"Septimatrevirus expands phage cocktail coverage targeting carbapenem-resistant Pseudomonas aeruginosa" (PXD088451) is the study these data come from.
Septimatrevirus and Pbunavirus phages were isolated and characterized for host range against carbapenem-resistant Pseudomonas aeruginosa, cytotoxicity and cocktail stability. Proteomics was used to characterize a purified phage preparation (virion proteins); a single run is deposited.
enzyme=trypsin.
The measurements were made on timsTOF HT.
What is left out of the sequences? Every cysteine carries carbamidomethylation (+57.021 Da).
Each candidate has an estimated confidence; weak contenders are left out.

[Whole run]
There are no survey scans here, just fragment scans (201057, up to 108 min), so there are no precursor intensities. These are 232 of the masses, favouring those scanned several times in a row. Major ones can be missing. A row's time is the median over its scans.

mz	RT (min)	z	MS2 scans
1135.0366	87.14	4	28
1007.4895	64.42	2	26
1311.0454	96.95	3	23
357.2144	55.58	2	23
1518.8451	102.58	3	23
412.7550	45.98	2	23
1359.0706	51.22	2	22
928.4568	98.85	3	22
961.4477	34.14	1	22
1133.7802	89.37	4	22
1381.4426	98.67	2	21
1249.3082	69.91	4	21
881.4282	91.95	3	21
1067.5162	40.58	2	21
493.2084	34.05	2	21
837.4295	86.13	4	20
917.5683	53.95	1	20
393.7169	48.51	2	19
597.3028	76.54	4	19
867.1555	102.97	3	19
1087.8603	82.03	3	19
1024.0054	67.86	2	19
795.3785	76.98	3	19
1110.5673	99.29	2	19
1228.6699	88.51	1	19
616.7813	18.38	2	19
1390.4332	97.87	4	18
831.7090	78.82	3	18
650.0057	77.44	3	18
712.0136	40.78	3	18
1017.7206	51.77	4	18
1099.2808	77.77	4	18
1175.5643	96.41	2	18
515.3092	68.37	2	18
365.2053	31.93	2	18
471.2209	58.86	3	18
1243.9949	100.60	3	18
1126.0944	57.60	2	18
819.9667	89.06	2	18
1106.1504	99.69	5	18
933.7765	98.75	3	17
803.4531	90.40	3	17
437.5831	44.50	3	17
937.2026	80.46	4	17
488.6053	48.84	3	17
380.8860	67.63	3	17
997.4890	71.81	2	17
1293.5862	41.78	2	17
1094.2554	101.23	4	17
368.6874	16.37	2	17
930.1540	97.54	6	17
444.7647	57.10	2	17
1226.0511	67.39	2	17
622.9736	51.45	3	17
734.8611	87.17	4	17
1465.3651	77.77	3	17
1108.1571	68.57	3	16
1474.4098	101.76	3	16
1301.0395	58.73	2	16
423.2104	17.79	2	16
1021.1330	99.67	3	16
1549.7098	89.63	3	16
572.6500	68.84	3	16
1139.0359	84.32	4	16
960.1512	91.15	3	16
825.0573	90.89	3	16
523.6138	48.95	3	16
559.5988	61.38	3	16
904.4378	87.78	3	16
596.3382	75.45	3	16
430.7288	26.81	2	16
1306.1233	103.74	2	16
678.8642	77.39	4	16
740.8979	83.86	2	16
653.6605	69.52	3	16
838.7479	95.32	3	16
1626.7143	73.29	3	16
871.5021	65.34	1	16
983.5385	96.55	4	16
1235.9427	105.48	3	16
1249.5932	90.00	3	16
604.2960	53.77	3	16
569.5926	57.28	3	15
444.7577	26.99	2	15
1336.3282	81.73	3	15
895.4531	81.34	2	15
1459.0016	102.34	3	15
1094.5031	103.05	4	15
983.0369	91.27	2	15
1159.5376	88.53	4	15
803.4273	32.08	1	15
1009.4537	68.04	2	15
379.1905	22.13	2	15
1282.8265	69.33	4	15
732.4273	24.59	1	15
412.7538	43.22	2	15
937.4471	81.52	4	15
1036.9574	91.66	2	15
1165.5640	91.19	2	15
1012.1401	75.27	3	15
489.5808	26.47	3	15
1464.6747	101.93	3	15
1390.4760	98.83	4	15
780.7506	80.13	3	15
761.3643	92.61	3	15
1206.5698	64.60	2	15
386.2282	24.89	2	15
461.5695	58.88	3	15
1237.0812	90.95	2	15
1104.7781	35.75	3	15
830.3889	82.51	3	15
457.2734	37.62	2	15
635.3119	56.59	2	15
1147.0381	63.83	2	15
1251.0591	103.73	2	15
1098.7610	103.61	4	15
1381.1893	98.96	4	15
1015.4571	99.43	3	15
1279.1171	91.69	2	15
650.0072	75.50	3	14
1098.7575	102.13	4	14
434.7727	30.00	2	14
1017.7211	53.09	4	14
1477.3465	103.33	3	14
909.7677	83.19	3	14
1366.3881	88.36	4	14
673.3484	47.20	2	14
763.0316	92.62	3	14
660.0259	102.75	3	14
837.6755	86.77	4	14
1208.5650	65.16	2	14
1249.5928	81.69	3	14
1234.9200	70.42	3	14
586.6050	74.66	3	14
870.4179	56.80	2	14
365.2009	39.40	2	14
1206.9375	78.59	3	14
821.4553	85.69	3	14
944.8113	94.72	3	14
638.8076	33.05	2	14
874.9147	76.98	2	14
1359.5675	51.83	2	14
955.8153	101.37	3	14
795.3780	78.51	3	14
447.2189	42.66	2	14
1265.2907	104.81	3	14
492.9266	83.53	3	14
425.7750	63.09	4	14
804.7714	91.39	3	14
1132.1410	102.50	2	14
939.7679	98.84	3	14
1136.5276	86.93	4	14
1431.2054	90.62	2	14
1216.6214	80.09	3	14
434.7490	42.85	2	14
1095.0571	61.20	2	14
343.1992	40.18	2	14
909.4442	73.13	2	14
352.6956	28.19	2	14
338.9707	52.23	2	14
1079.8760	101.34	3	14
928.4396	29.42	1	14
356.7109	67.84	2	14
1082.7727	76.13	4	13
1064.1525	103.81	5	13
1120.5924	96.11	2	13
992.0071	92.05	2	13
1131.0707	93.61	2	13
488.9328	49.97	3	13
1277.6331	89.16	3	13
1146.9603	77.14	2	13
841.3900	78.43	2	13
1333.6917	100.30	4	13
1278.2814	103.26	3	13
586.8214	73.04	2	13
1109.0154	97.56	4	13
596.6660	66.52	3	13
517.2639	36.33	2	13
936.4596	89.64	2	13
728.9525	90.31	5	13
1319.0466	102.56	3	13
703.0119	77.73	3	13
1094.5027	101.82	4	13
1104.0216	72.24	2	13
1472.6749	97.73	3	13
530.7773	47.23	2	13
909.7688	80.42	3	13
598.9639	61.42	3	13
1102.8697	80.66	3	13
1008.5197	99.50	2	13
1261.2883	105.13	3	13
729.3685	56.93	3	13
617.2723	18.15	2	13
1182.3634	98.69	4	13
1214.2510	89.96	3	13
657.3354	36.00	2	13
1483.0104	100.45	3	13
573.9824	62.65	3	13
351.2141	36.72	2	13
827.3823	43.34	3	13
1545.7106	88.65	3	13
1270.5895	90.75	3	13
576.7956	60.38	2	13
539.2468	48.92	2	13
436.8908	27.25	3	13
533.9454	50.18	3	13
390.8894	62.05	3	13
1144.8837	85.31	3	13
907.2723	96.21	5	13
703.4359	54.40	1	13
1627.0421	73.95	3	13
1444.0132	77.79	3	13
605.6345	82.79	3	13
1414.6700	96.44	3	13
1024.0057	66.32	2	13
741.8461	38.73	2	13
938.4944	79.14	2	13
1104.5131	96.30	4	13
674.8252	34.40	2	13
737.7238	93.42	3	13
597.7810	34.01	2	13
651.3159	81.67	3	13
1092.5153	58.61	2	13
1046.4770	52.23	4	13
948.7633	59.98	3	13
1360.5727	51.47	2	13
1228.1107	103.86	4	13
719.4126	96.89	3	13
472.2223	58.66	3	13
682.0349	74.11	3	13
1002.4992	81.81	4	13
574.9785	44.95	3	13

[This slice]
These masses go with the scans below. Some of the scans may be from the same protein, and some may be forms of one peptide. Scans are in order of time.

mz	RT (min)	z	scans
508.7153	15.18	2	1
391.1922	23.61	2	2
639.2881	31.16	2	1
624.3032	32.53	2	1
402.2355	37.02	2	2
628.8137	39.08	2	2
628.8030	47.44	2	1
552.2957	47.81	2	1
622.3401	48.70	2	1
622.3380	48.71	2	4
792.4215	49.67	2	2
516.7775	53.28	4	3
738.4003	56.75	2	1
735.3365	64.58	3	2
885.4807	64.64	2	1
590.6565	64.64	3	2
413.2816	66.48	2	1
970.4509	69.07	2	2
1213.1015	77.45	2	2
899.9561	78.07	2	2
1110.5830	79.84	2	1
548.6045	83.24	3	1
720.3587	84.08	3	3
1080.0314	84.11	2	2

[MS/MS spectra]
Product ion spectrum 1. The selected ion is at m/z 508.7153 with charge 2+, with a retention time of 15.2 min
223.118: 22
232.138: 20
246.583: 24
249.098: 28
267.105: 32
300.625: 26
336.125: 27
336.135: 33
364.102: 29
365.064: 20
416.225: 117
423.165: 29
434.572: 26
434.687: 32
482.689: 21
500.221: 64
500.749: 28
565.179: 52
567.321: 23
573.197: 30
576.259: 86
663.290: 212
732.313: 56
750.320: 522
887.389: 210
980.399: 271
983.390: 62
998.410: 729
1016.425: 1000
Top candidate: EHSSCPSGR
Match confidence: firm, 99%
Explained peaks: y2 +GR 232.138, y4 +PS 416.225, y5 +C 576.259, y6 +S 663.290, y7 +S 750.320, y8 +H 887.389, b2 +EH 267.105, y7-H2O 732.313, b2-H2O 249.098, b3-H2O 336.135, b4-H2O 423.165, precursor 1016.425

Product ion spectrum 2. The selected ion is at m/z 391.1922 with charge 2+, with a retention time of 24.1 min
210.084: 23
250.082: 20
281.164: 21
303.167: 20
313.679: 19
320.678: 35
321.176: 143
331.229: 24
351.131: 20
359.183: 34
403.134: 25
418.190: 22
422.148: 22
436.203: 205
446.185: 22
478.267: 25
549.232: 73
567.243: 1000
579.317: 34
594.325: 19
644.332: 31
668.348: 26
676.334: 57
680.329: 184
Top candidate: TLSDM[+15.9949]AK
Match confidence: tentative, 45%
Explained peaks: y5 567.243, y6 +L 680.329, y5-H2O 549.232

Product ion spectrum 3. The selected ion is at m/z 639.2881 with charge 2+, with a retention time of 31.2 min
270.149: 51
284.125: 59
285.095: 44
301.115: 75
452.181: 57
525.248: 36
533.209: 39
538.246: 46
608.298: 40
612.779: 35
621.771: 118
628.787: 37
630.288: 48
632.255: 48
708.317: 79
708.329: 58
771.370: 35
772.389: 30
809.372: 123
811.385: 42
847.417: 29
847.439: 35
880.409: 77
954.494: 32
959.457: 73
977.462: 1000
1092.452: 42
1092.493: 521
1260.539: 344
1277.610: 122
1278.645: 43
Top candidate: GQDPATMTEAEK
Match confidence: good, 90%
Explained peaks: y6 708.329, y7 +T 809.372, y8 +A 880.409, y9 +P 977.462, y10 +D 1092.493, b3 +GQD 301.115, y9-H2O 959.457, b5-NH3 452.181, precursor-H2O++ 630.288, int(DPA) 284.125

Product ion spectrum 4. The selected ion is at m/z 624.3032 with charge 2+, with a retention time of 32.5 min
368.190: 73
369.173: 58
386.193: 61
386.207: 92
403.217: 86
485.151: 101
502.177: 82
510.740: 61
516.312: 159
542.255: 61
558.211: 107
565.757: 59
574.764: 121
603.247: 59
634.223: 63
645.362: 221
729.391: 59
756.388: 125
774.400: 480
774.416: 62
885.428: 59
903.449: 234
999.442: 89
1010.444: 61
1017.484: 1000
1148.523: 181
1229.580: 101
Top candidate: VMNEEEIQQK
Match confidence: firm, 99%
Explained peaks: y4 516.312, y5 +E 645.362, y6 +E 774.400, y7 +E 903.449, y8 +N 1017.484, y9 +M 1148.523, y9++ 574.764, b5 603.247, y3-NH3 386.207, y6-H2O 756.388, y7-H2O 885.428, y9-H2O++ 565.757, int(NEEE) 502.177

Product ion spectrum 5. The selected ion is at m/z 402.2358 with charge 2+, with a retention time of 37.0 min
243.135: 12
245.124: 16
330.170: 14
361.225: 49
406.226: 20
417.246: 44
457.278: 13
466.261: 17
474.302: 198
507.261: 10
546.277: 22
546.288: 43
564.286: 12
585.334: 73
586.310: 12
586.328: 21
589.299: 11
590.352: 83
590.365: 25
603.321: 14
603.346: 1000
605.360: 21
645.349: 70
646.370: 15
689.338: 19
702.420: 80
Top candidate: TVELVSR
Match confidence: firm, 98%
Explained peaks: y3 +VSR 361.225, y4 +L 474.302, y5 +E 603.346, y6 +V 702.420, b3 +TVE 330.170, y2-NH3 245.124, y4-NH3 457.278, y5-H2O 585.334, y5-NH3 586.328, int(EL) 243.135

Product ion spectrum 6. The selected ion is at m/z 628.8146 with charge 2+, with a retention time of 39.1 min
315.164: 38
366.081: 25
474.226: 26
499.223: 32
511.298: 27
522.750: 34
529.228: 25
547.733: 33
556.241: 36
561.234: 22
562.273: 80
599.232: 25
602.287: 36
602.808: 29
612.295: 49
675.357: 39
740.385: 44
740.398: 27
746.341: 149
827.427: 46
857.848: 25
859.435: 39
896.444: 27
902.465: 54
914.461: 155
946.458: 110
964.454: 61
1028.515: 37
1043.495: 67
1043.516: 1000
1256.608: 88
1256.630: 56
Top candidate: NVPSLGSSENPR
Match confidence: good, 90%
Explained peaks: y5 602.287, y7 +GS 746.341, y8 +L 859.435, y9 +S 946.458, y10 +P 1043.516, precursor 1256.630

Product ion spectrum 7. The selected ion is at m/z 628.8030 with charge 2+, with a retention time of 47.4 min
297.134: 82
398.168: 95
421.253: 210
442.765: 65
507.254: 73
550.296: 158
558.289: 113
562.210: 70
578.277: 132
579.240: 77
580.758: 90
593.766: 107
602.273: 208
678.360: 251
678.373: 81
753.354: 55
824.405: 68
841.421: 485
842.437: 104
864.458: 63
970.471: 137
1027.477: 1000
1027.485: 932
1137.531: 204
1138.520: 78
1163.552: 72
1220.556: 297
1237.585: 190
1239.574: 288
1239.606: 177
Top candidate: TQGEYQEVFR
Match confidence: firm, 99%
Explained peaks: y3 +VFR 421.253, y4 +E 550.296, y5 +Q 678.360, y6 +Y 841.421, y7 +E 970.471, y8 +G 1027.485, y9++ +Q 578.277, b5 579.240, y6-NH3 824.405, y9-H2O 1137.531, y9-NH3 1138.520, b4-H2O 398.168, b5-NH3 562.210

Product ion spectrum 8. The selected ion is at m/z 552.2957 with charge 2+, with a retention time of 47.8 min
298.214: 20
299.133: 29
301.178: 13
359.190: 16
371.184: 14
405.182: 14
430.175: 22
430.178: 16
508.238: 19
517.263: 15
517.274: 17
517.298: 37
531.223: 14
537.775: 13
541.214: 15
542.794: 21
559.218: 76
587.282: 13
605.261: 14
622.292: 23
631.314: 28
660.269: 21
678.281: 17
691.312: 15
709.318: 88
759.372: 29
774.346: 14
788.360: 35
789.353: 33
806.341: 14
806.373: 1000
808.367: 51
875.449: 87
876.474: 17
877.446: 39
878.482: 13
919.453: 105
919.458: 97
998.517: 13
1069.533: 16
Top candidate: AIIPSNMETK
Match confidence: firm, 99%
Explained peaks: y4 508.238, y5 +N 622.292, y6 +S 709.318, y7 +P 806.373, y8 +I 919.453, b3 +AII 298.214, y3-H2O 359.190, y5-NH3 605.261, y6-H2O 691.312, y7-H2O 788.360, y7-NH3 789.353, int(PSN) 299.133, int(PSNM) 430.175, int(PSNME) 559.218, int(PSNMET) 660.269

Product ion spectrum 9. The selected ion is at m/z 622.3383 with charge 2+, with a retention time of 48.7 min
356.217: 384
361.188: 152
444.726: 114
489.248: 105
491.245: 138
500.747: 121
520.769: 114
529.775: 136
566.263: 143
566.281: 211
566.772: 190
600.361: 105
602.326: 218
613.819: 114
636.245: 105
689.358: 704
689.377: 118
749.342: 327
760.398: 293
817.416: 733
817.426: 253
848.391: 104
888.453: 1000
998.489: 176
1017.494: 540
Top candidate: LLEAGASLQDAR
Match confidence: firm, 99%
Explained peaks: y3 +DAR 361.188, y4 +Q 489.248, y5 +L 602.326, y6 +S 689.358, y7 +A 760.398, y8 +G 817.416, y9 +A 888.453, y9++ 444.726, y10 +E 1017.494, b3 +LLE 356.217, y10-NH3++ 500.747, precursor-NH3++ 613.819

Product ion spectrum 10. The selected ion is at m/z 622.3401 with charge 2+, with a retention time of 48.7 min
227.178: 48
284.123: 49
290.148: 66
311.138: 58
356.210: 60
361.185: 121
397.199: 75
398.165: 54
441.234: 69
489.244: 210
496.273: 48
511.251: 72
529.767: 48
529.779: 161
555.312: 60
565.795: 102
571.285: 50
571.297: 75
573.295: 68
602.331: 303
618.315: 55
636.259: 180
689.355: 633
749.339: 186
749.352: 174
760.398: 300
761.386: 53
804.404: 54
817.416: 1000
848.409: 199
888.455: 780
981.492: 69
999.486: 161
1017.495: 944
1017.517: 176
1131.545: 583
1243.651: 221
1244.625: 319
Same precursor as scan 9 and at about the same time. Shared peaks include that scan's y3, y4, y5, y6, y7, y8, y9 and y10.
Top candidate: LLEAGASLQDAR
Match confidence: firm, 99%
Explained peaks: y3 +DAR 361.185, y4 +Q 489.244, y5 +L 602.331, y6 +S 689.355, y7 +A 760.398, y8 +G 817.416, y9 +A 888.455, y10 +E 1017.495, y11++ +L 565.795, b2 +LL 227.178, b6 555.312, y10-H2O 999.486, b10-NH3 981.492

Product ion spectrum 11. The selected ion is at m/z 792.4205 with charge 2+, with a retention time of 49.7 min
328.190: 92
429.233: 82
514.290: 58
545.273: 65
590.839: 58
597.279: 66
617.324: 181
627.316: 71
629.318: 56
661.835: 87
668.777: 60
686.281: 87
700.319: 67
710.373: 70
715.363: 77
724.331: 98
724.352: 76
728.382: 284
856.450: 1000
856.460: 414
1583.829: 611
Top candidate: LVDGETLPAAASSGAPK
Match confidence: tentative, 60%
Explained peaks: y7 617.324, y10 +PAA 856.450, b3 +LVD 328.190, b7 728.382, b6-H2O 597.279, b7-H2O 710.373, precursor 1583.829

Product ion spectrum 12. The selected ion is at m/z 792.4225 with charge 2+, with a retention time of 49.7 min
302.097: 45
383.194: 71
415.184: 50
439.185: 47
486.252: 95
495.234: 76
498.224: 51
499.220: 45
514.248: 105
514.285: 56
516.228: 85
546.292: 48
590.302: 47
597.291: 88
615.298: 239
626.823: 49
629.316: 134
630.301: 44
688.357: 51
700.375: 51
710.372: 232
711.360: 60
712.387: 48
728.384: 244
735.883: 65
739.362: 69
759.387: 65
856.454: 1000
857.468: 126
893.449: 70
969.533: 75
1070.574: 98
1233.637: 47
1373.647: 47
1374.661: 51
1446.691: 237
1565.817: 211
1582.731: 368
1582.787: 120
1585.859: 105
Top candidate: LVDGETLPAAASSGAPK
Match confidence: good, 90%
Explained peaks: y6 546.292, y8 +AA 688.357, y9 +A 759.387, y10 +P 856.454, y11 +L 969.533, y12 +T 1070.574, y16++ 735.883, b5 514.248, b6 +T 615.298, b7 +L 728.384, b6-H2O 597.291, b7-H2O 710.372, a5 486.252, int(DGE) 302.097

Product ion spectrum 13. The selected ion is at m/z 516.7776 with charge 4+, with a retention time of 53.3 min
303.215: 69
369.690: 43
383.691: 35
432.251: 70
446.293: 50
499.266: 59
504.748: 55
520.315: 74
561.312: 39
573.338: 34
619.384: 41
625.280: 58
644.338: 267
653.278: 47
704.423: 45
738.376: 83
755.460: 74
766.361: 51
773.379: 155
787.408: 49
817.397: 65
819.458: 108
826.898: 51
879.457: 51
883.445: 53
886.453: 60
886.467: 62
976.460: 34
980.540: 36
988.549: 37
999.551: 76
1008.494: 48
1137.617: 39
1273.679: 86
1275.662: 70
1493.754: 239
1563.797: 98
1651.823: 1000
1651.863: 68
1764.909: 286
Top candidate: SVIISAGYHHLLEPDEKR
Match confidence: firm, 99%
Explained peaks: y2 +KR 303.215, y5 +PDE 644.338, y6 +E 773.379, y7 +L 886.467, y8 +L 999.551, y10 +HH 1273.679, y12 +GY 1493.754, y14 +SA 1651.823, y15 +I 1764.909, y12-H2O++ 738.376

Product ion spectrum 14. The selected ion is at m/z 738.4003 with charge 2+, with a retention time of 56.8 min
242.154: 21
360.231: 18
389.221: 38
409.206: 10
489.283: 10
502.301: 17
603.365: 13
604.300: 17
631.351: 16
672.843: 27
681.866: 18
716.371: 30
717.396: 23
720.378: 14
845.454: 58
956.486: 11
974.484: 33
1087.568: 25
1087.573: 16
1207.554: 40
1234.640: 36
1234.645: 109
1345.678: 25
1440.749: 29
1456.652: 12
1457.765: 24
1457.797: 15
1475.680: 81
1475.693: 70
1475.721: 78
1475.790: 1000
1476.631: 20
Top candidate: LQFLEQDIEGKR
Match confidence: firm, 99%
Explained peaks: y3 +GKR 360.231, y4 +E 489.283, y6 +DI 717.396, y7 +Q 845.454, y8 +E 974.484, y9 +L 1087.573, y10 +F 1234.645, y11++ +Q 681.866, b2 +LQ 242.154, b3 +F 389.221, b4 +L 502.301, b5 +E 631.351, y8-H2O 956.486, y11-NH3 1345.678, y11-H2O++ 672.843, precursor 1475.790

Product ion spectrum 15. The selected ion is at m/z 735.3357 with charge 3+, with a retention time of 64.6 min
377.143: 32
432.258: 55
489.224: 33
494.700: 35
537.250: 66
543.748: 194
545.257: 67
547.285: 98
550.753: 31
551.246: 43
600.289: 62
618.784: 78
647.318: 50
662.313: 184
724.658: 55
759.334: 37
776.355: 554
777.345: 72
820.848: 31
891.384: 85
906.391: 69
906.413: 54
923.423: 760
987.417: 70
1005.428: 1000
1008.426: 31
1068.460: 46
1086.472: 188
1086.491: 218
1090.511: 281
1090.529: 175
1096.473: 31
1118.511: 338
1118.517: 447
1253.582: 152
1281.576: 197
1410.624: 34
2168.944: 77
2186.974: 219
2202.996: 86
Top candidate: FDRDLDENIYFNDDGSIR
Match confidence: firm, 99%
Explained peaks: y4 432.258, y5 +D 547.285, y6 +D 662.313, y7 +N 776.355, y8 +F 923.423, y9 +Y 1086.491, y9++ 543.748, y10++ +I 600.289, b5 647.318, b7 +DE 891.384, b8 +N 1005.428, b9 +I 1118.511, b10 +Y 1281.576, y7-NH3 759.334, y8-NH3 906.391, b8-H2O 987.417, b8-NH3++ 494.700, b9-H2O++ 550.753, b9-NH3++ 551.246, b11-H2O 1410.624, b13-NH3++ 820.848, a9 1090.511, a10 1253.582

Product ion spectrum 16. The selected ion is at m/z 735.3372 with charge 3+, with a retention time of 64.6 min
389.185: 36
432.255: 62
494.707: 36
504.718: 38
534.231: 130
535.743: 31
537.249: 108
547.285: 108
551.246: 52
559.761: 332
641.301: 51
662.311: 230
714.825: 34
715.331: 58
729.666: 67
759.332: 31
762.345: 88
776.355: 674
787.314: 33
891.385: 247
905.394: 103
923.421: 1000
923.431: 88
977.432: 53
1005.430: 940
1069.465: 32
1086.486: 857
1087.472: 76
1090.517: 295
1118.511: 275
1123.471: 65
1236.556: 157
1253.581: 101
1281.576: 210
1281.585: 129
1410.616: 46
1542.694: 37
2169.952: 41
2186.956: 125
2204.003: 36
Same precursor as scan 15 and at about the same time. Shared peaks include scan 15's b9, b10, y4, y5, y6, y7, y8 and y9.
Top candidate: FDRDLDENIYFNDDGSIR
Match confidence: firm, 99%
Explained peaks: y4 432.255, y5 +D 547.285, y6 +D 662.311, y7 +N 776.355, y8 +F 923.421, y9 +Y 1086.486, b4 534.231, b6 +LD 762.345, b7 +E 891.385, b8 +N 1005.430, b9 +I 1118.511, b9++ 559.761, b10 +Y 1281.576, b11++ +F 714.825, b12 +N 1542.694, y7-NH3 759.332, y9-NH3 1069.465, b8-NH3++ 494.707, b9-NH3++ 551.246, a8 977.432, a9 1090.517, a10 1253.581, precursor-NH3+++ 729.666, precursor 2204.003, b11++ 13C 715.331

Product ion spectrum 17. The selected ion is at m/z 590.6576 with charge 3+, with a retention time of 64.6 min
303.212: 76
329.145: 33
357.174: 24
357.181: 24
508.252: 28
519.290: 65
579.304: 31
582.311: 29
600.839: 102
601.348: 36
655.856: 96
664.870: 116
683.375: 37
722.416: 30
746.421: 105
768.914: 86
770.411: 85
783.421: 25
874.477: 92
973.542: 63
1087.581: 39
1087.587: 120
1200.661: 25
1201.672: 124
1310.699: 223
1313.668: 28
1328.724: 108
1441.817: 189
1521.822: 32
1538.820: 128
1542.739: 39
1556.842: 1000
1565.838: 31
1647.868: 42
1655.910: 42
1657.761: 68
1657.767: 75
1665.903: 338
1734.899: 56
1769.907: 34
Top candidate: NVDLQLNVQNLTDKR
Match confidence: firm, 99%
Explained peaks: y2 +KR 303.212, y4 +TD 519.290, y6 +NL 746.421, y7 +Q 874.477, y8 +V 973.542, y9 +N 1087.587, y10 +L 1200.661, y10++ 600.839, y11 +Q 1328.724, y11++ 664.870, y12 +L 1441.817, y13 +D 1556.842, y14 +V 1655.910, b3 +NVD 329.145, b6 +LQL 683.375, y11-H2O++ 655.856, y13-H2O 1538.820, y13-NH3++ 770.411, int(DLQ) 357.181

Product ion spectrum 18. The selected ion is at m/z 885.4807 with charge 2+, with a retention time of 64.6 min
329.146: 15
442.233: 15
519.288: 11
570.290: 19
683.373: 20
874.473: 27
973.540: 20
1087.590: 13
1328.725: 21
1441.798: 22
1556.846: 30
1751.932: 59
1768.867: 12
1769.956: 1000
The same neutral mass as scan 17, in a different charge state and at about the same time. Shared peaks include that scan's b6, y4, y7, y8, y9, y11, y12 and y13.
Top candidate: NVDLQLNVQNLTDKR
Match confidence: firm, 99%
Explained peaks: y4 519.288, y7 +QNL 874.473, y8 +V 973.540, y9 +N 1087.590, y11 +QL 1328.725, y12 +L 1441.798, y13 +D 1556.846, b3 +NVD 329.146, b4 +L 442.233, b5 +Q 570.290, b6 +L 683.373, precursor 1769.956

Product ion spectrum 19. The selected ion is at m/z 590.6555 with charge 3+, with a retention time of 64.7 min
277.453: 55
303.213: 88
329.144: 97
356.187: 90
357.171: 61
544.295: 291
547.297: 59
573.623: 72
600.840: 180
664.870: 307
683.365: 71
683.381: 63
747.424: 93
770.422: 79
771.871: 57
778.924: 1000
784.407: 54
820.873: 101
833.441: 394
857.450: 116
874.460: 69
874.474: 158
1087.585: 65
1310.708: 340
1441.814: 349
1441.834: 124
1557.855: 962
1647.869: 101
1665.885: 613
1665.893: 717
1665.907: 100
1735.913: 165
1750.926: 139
The same neutral mass as scan 18, at another charge and at about the same time. The peaks in common include that scan's b3, b6, y7, y9 and y12.
Top candidate: NVDLQLNVQNLTDKR
Match confidence: firm, 99%
Explained peaks: y2 +KR 303.213, y7 874.474, y9 +NV 1087.585, y9++ 544.295, y10++ +L 600.840, y11++ +Q 664.870, y12 +L 1441.814, y13++ +D 778.924, b3 +NVD 329.144, b6 +LQL 683.365, y7-NH3 857.450, y11-H2O 1310.708, y13-NH3++ 770.422

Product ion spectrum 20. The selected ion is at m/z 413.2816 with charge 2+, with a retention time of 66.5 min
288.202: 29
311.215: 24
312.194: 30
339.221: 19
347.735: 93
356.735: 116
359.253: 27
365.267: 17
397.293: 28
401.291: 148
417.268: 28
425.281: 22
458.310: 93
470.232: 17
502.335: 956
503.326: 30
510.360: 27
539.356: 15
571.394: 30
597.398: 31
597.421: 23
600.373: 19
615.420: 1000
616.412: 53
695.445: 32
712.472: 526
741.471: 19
Top candidate: LPLTLIR
Match confidence: tentative, 50%
Other candidates: LPLTLLR (tentative, 50%)
Explained peaks (top candidate): y2 +IR 288.202, y3 +L 401.291, y4 +T 502.335, y5 +L 615.420, y6 +P 712.472, y6++ 356.735, b4 425.281, y5-H2O 597.398, y6-NH3 695.445, y6-H2O++ 347.735, int(PLT) 312.194

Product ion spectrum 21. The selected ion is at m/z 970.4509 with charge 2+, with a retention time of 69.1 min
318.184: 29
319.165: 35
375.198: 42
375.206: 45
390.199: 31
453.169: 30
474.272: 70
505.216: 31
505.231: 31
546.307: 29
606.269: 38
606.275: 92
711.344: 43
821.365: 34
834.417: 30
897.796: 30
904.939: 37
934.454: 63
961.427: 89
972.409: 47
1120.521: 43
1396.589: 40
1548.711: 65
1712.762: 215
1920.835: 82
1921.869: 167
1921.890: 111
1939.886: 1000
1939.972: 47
Top candidate: VQFVADCWTQVTDAN[+0.9840]GK
Match confidence: good, 95%
Explained peaks: y3 +N[+0.9840]GK 319.165, y4 +A 390.199, y5 +D 505.231, y6 +T 606.275, y9 +TQV 934.454, y10 +W 1120.521, y15 1712.762, b3 +VQF 375.206, b4 +V 474.272, precursor-H2O++ 961.427, precursor 1939.886, int(FVA) 318.184

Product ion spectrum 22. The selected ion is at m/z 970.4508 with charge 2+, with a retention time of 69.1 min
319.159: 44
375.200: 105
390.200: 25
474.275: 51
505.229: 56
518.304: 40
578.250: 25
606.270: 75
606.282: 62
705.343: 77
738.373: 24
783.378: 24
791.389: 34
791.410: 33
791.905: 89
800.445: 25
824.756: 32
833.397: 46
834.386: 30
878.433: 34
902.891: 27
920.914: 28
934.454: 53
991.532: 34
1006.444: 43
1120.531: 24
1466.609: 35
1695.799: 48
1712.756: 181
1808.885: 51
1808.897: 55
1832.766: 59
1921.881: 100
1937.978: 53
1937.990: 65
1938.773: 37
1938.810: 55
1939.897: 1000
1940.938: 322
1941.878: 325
The same precursor as scan 21 and at about the same time. Recurring here: scan 21's b4, y3, y4, y5, y6, y9, y10 and y15.
Top candidate: VQFVADCWTQVTDAN[+0.9840]GK
Match confidence: good, 95%
Explained peaks: y3 +N[+0.9840]GK 319.159, y4 +A 390.200, y5 +D 505.229, y6 +T 606.270, y7 +V 705.343, y8 +Q 833.397, y9 +T 934.454, y10 +W 1120.531, y13 +ADC 1466.609, y15 +FV 1712.756, y16++ +Q 920.914, b3 +VQF 375.200, b4 +V 474.275, b8 1006.444, precursor 1939.897

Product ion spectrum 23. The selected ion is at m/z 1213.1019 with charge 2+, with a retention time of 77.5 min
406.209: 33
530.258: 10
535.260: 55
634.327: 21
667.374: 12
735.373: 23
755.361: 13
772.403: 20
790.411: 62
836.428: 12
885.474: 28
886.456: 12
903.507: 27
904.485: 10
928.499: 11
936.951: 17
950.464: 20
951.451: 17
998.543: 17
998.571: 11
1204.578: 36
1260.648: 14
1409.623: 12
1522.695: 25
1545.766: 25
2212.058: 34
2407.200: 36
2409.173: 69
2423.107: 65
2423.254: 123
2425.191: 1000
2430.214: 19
Top candidate: TLNNSFIILDESQNTTVEQMK
Match confidence: firm, 99%
Explained peaks: y3 +QMK 406.209, y4 +E 535.260, y5 +V 634.327, y6 +T 735.373, y7 +T 836.428, y8 +N 950.464, y12 1409.623, y13 +L 1522.695, b5 530.258, b7 +FI 790.411, b8 +I 903.507, b11 +LDE 1260.648, b7-H2O 772.403, b8-H2O 885.474, b8-NH3 886.456, b9-H2O 998.571, precursor-NH3++ 1204.578, precursor 2425.191

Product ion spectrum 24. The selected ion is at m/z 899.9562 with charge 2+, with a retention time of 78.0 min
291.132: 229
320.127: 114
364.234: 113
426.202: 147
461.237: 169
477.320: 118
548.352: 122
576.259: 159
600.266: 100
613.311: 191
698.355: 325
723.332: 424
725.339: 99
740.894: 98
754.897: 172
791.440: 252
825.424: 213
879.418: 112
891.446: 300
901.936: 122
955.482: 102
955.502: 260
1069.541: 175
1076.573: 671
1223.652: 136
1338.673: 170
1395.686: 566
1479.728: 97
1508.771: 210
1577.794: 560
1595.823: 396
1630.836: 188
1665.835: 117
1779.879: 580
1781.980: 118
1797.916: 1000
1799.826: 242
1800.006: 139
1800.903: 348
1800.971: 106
Top candidate: LHLIANEEGVFDGISAN
Match confidence: firm, 99%
Explained peaks: y3 +SAN 291.132, y5 +GI 461.237, y6 +D 576.259, y7 +F 723.332, y9 +GV 879.418, b3 +LHL 364.234, b4 +I 477.320, b5 +A 548.352, b7 +NE 791.440, b10 +EGV 1076.573, b11 +F 1223.652, b12 +D 1338.673, b13 +G 1395.686, b13++ 698.355, b14 +I 1508.771, b14++ 754.897, b15 +S 1595.823, b15-H2O 1577.794, b16-NH3++ 825.424, precursor-NH3++ 891.446, int(FDG) 320.127

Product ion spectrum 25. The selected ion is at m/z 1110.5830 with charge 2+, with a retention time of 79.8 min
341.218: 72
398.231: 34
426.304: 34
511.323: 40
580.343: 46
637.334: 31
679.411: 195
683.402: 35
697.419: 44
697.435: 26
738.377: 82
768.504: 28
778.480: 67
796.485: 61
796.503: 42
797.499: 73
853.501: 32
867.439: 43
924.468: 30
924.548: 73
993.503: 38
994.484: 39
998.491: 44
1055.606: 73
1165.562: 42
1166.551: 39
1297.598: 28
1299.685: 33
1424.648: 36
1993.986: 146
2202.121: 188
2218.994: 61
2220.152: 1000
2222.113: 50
Top candidate: IINIGSVVGAMGNAGQTNYAAAK
Match confidence: firm, 99%
Explained peaks: y6 637.334, y7 +T 738.377, y10 +AGQ 994.484, y12 +GN 1165.562, y15 +GAM 1424.648, y21 1993.986, b3 +IIN 341.218, b5 +IG 511.323, b7 +SV 697.419, b8 +V 796.485, b9 +G 853.501, b10 +A 924.548, b11 +M 1055.606, b6-H2O 580.343, b7-H2O 679.411, b8-H2O 778.480, precursor 2220.152

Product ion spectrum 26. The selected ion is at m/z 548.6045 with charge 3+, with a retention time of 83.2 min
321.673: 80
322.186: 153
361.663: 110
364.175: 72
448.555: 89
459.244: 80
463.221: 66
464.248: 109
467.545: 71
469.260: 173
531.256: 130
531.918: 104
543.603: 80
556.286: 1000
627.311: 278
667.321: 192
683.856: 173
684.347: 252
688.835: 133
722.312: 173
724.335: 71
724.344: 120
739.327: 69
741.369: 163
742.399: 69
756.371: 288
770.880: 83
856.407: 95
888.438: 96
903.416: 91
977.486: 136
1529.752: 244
Top candidate: NYLHLDFGQSFFR
Match confidence: firm, 99%
Explained peaks: y2 +FR 322.186, y3 +F 469.260, y4 +S 556.286, y5 +Q 684.347, y6 +G 741.369, y7 +F 888.438, y10++ +HLD 627.311, y11++ +L 683.856, y12 +Y 1529.752, b6 756.371, y5-NH3 667.321, y6-NH3 724.344, b6-NH3 739.327

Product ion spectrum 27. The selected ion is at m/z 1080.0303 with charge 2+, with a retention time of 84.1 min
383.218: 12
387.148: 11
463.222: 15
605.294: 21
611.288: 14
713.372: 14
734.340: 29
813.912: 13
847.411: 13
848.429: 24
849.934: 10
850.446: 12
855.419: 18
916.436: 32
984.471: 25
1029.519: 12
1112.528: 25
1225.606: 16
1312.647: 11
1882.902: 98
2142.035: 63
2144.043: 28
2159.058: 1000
Top candidate: YIADAAEISIQEMLNNAHR
Match confidence: firm, 99%
Explained peaks: y3 +AHR 383.218, y7 855.419, y8 +E 984.471, y9 +Q 1112.528, y10 +I 1225.606, y11 +S 1312.647, y12++ +I 713.372, y17 1882.902, b4 463.222, b6 +AA 605.294, b7 +E 734.340, b8 +I 847.411, b9-H2O 916.436, b10-H2O 1029.519, precursor 2159.058

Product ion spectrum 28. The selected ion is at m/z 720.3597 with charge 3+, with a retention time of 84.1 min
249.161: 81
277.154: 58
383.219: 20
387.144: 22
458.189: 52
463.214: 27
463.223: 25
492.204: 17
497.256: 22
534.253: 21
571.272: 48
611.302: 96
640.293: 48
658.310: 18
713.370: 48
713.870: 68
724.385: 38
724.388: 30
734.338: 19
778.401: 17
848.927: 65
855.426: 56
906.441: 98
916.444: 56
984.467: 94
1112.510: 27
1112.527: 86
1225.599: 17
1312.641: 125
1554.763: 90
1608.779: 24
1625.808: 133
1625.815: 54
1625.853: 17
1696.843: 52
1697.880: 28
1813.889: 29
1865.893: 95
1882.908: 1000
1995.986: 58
Same neutral mass as scan 27, in a different charge state and at about the same time. Recurring here: that scan's y3, y7, y8, y9, y10, y11, y12++ and y17.
Top candidate: YIADAAEISIQEMLNNAHR
Match confidence: firm, 99%
Explained peaks: y3 +AHR 383.219, y4 +N 497.256, y5 +N 611.302, y6 +L 724.385, y7 +M 855.426, y8 +E 984.467, y9 +Q 1112.527, y10 +I 1225.599, y11 +S 1312.641, y12++ +I 713.370, y13 +E 1554.763, y14 +A 1625.808, y15 +A 1696.843, y15++ 848.927, y16++ +D 906.441, y17 +A 1882.908, y18 +I 1995.986, b2 +YI 277.154, b4 +AD 463.223, b5 +A 534.253, b7 +AE 734.338, y14-NH3 1608.779, y17-NH3 1865.893, b9-H2O 916.444, a2 249.161, y12++ 13C 713.870

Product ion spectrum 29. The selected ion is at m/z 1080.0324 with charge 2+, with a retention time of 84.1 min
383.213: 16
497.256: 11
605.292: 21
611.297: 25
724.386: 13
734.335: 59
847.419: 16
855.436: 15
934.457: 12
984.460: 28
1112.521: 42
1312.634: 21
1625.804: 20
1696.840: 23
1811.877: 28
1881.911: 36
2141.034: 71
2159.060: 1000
Same precursor as scan 27 and at about the same time. The peaks in common include scan 27's b6, b7, b8, y3, y7, y8, y9 and y11.
Top candidate: YIADAAEISIQEMLNNAHR
Match confidence: firm, 99%
Explained peaks: y3 +AHR 383.213, y4 +N 497.256, y5 +N 611.297, y6 +L 724.386, y7 +M 855.436, y8 +E 984.460, y9 +Q 1112.521, y11 +SI 1312.634, y14 +AEI 1625.804, y15 +A 1696.840, y16 +D 1811.877, b6 605.292, b7 +E 734.335, b8 +I 847.419, b9 +S 934.457, precursor 2159.060

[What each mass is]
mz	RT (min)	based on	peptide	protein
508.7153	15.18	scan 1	EHSSCPSGR	-
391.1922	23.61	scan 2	TLSDM[+15.9949]AK (only a guess)	Thymidylate synthase (A0A6M4B757), if the peptide is right
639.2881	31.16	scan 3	GQDPATMTEAEK	Thymidylate synthase (A0A6M4B757)
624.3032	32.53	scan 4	VMNEEEIQQK	Thymidylate synthase (A0A6M4B757)
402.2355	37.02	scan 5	TVELVSR	-
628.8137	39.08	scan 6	NVPSLGSSENPR	-
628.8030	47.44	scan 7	TQGEYQEVFR	Thymidylate synthase (A0A6M4B757)
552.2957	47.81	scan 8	AIIPSNMETK	Thymidylate synthase (A0A6M4B757)
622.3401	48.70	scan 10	LLEAGASLQDAR	Thymidylate synthase (A0A6M4B757)
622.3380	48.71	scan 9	LLEAGASLQDAR	Thymidylate synthase (A0A6M4B757)
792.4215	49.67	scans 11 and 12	LVDGETLPAAASSGAPK	-
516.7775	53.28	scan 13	SVIISAGYHHLLEPDEKR	-
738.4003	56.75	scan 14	LQFLEQDIEGKR	-
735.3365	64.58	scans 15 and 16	FDRDLDENIYFNDDGSIR	-
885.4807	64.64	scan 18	NVDLQLNVQNLTDKR	-
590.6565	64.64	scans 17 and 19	NVDLQLNVQNLTDKR	-
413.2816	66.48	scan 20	LPLTLIR (I or L uncertain)	-
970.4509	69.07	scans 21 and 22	VQFVADCWTQVTDAN[+0.9840]GK	-
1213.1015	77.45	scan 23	TLNNSFIILDESQNTTVEQMK	-
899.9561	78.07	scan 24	LHLIANEEGVFDGISAN	-
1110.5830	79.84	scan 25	IINIGSVVGAMGNAGQTNYAAAK	-
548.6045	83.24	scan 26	NYLHLDFGQSFFR	-
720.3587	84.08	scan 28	YIADAAEISIQEMLNNAHR	-
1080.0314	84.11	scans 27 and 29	YIADAAEISIQEMLNNAHR	-

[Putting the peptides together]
- Scans 3, 4, 7, 8, 9 and 10: 5 peptides of Thymidylate synthase (A0A6M4B757, Pseudomonas phage Epa15). These scans cover residues 26-37, 141-162, 184-193 and 229-238 of its 305 residues. Scan 2 may belong here too.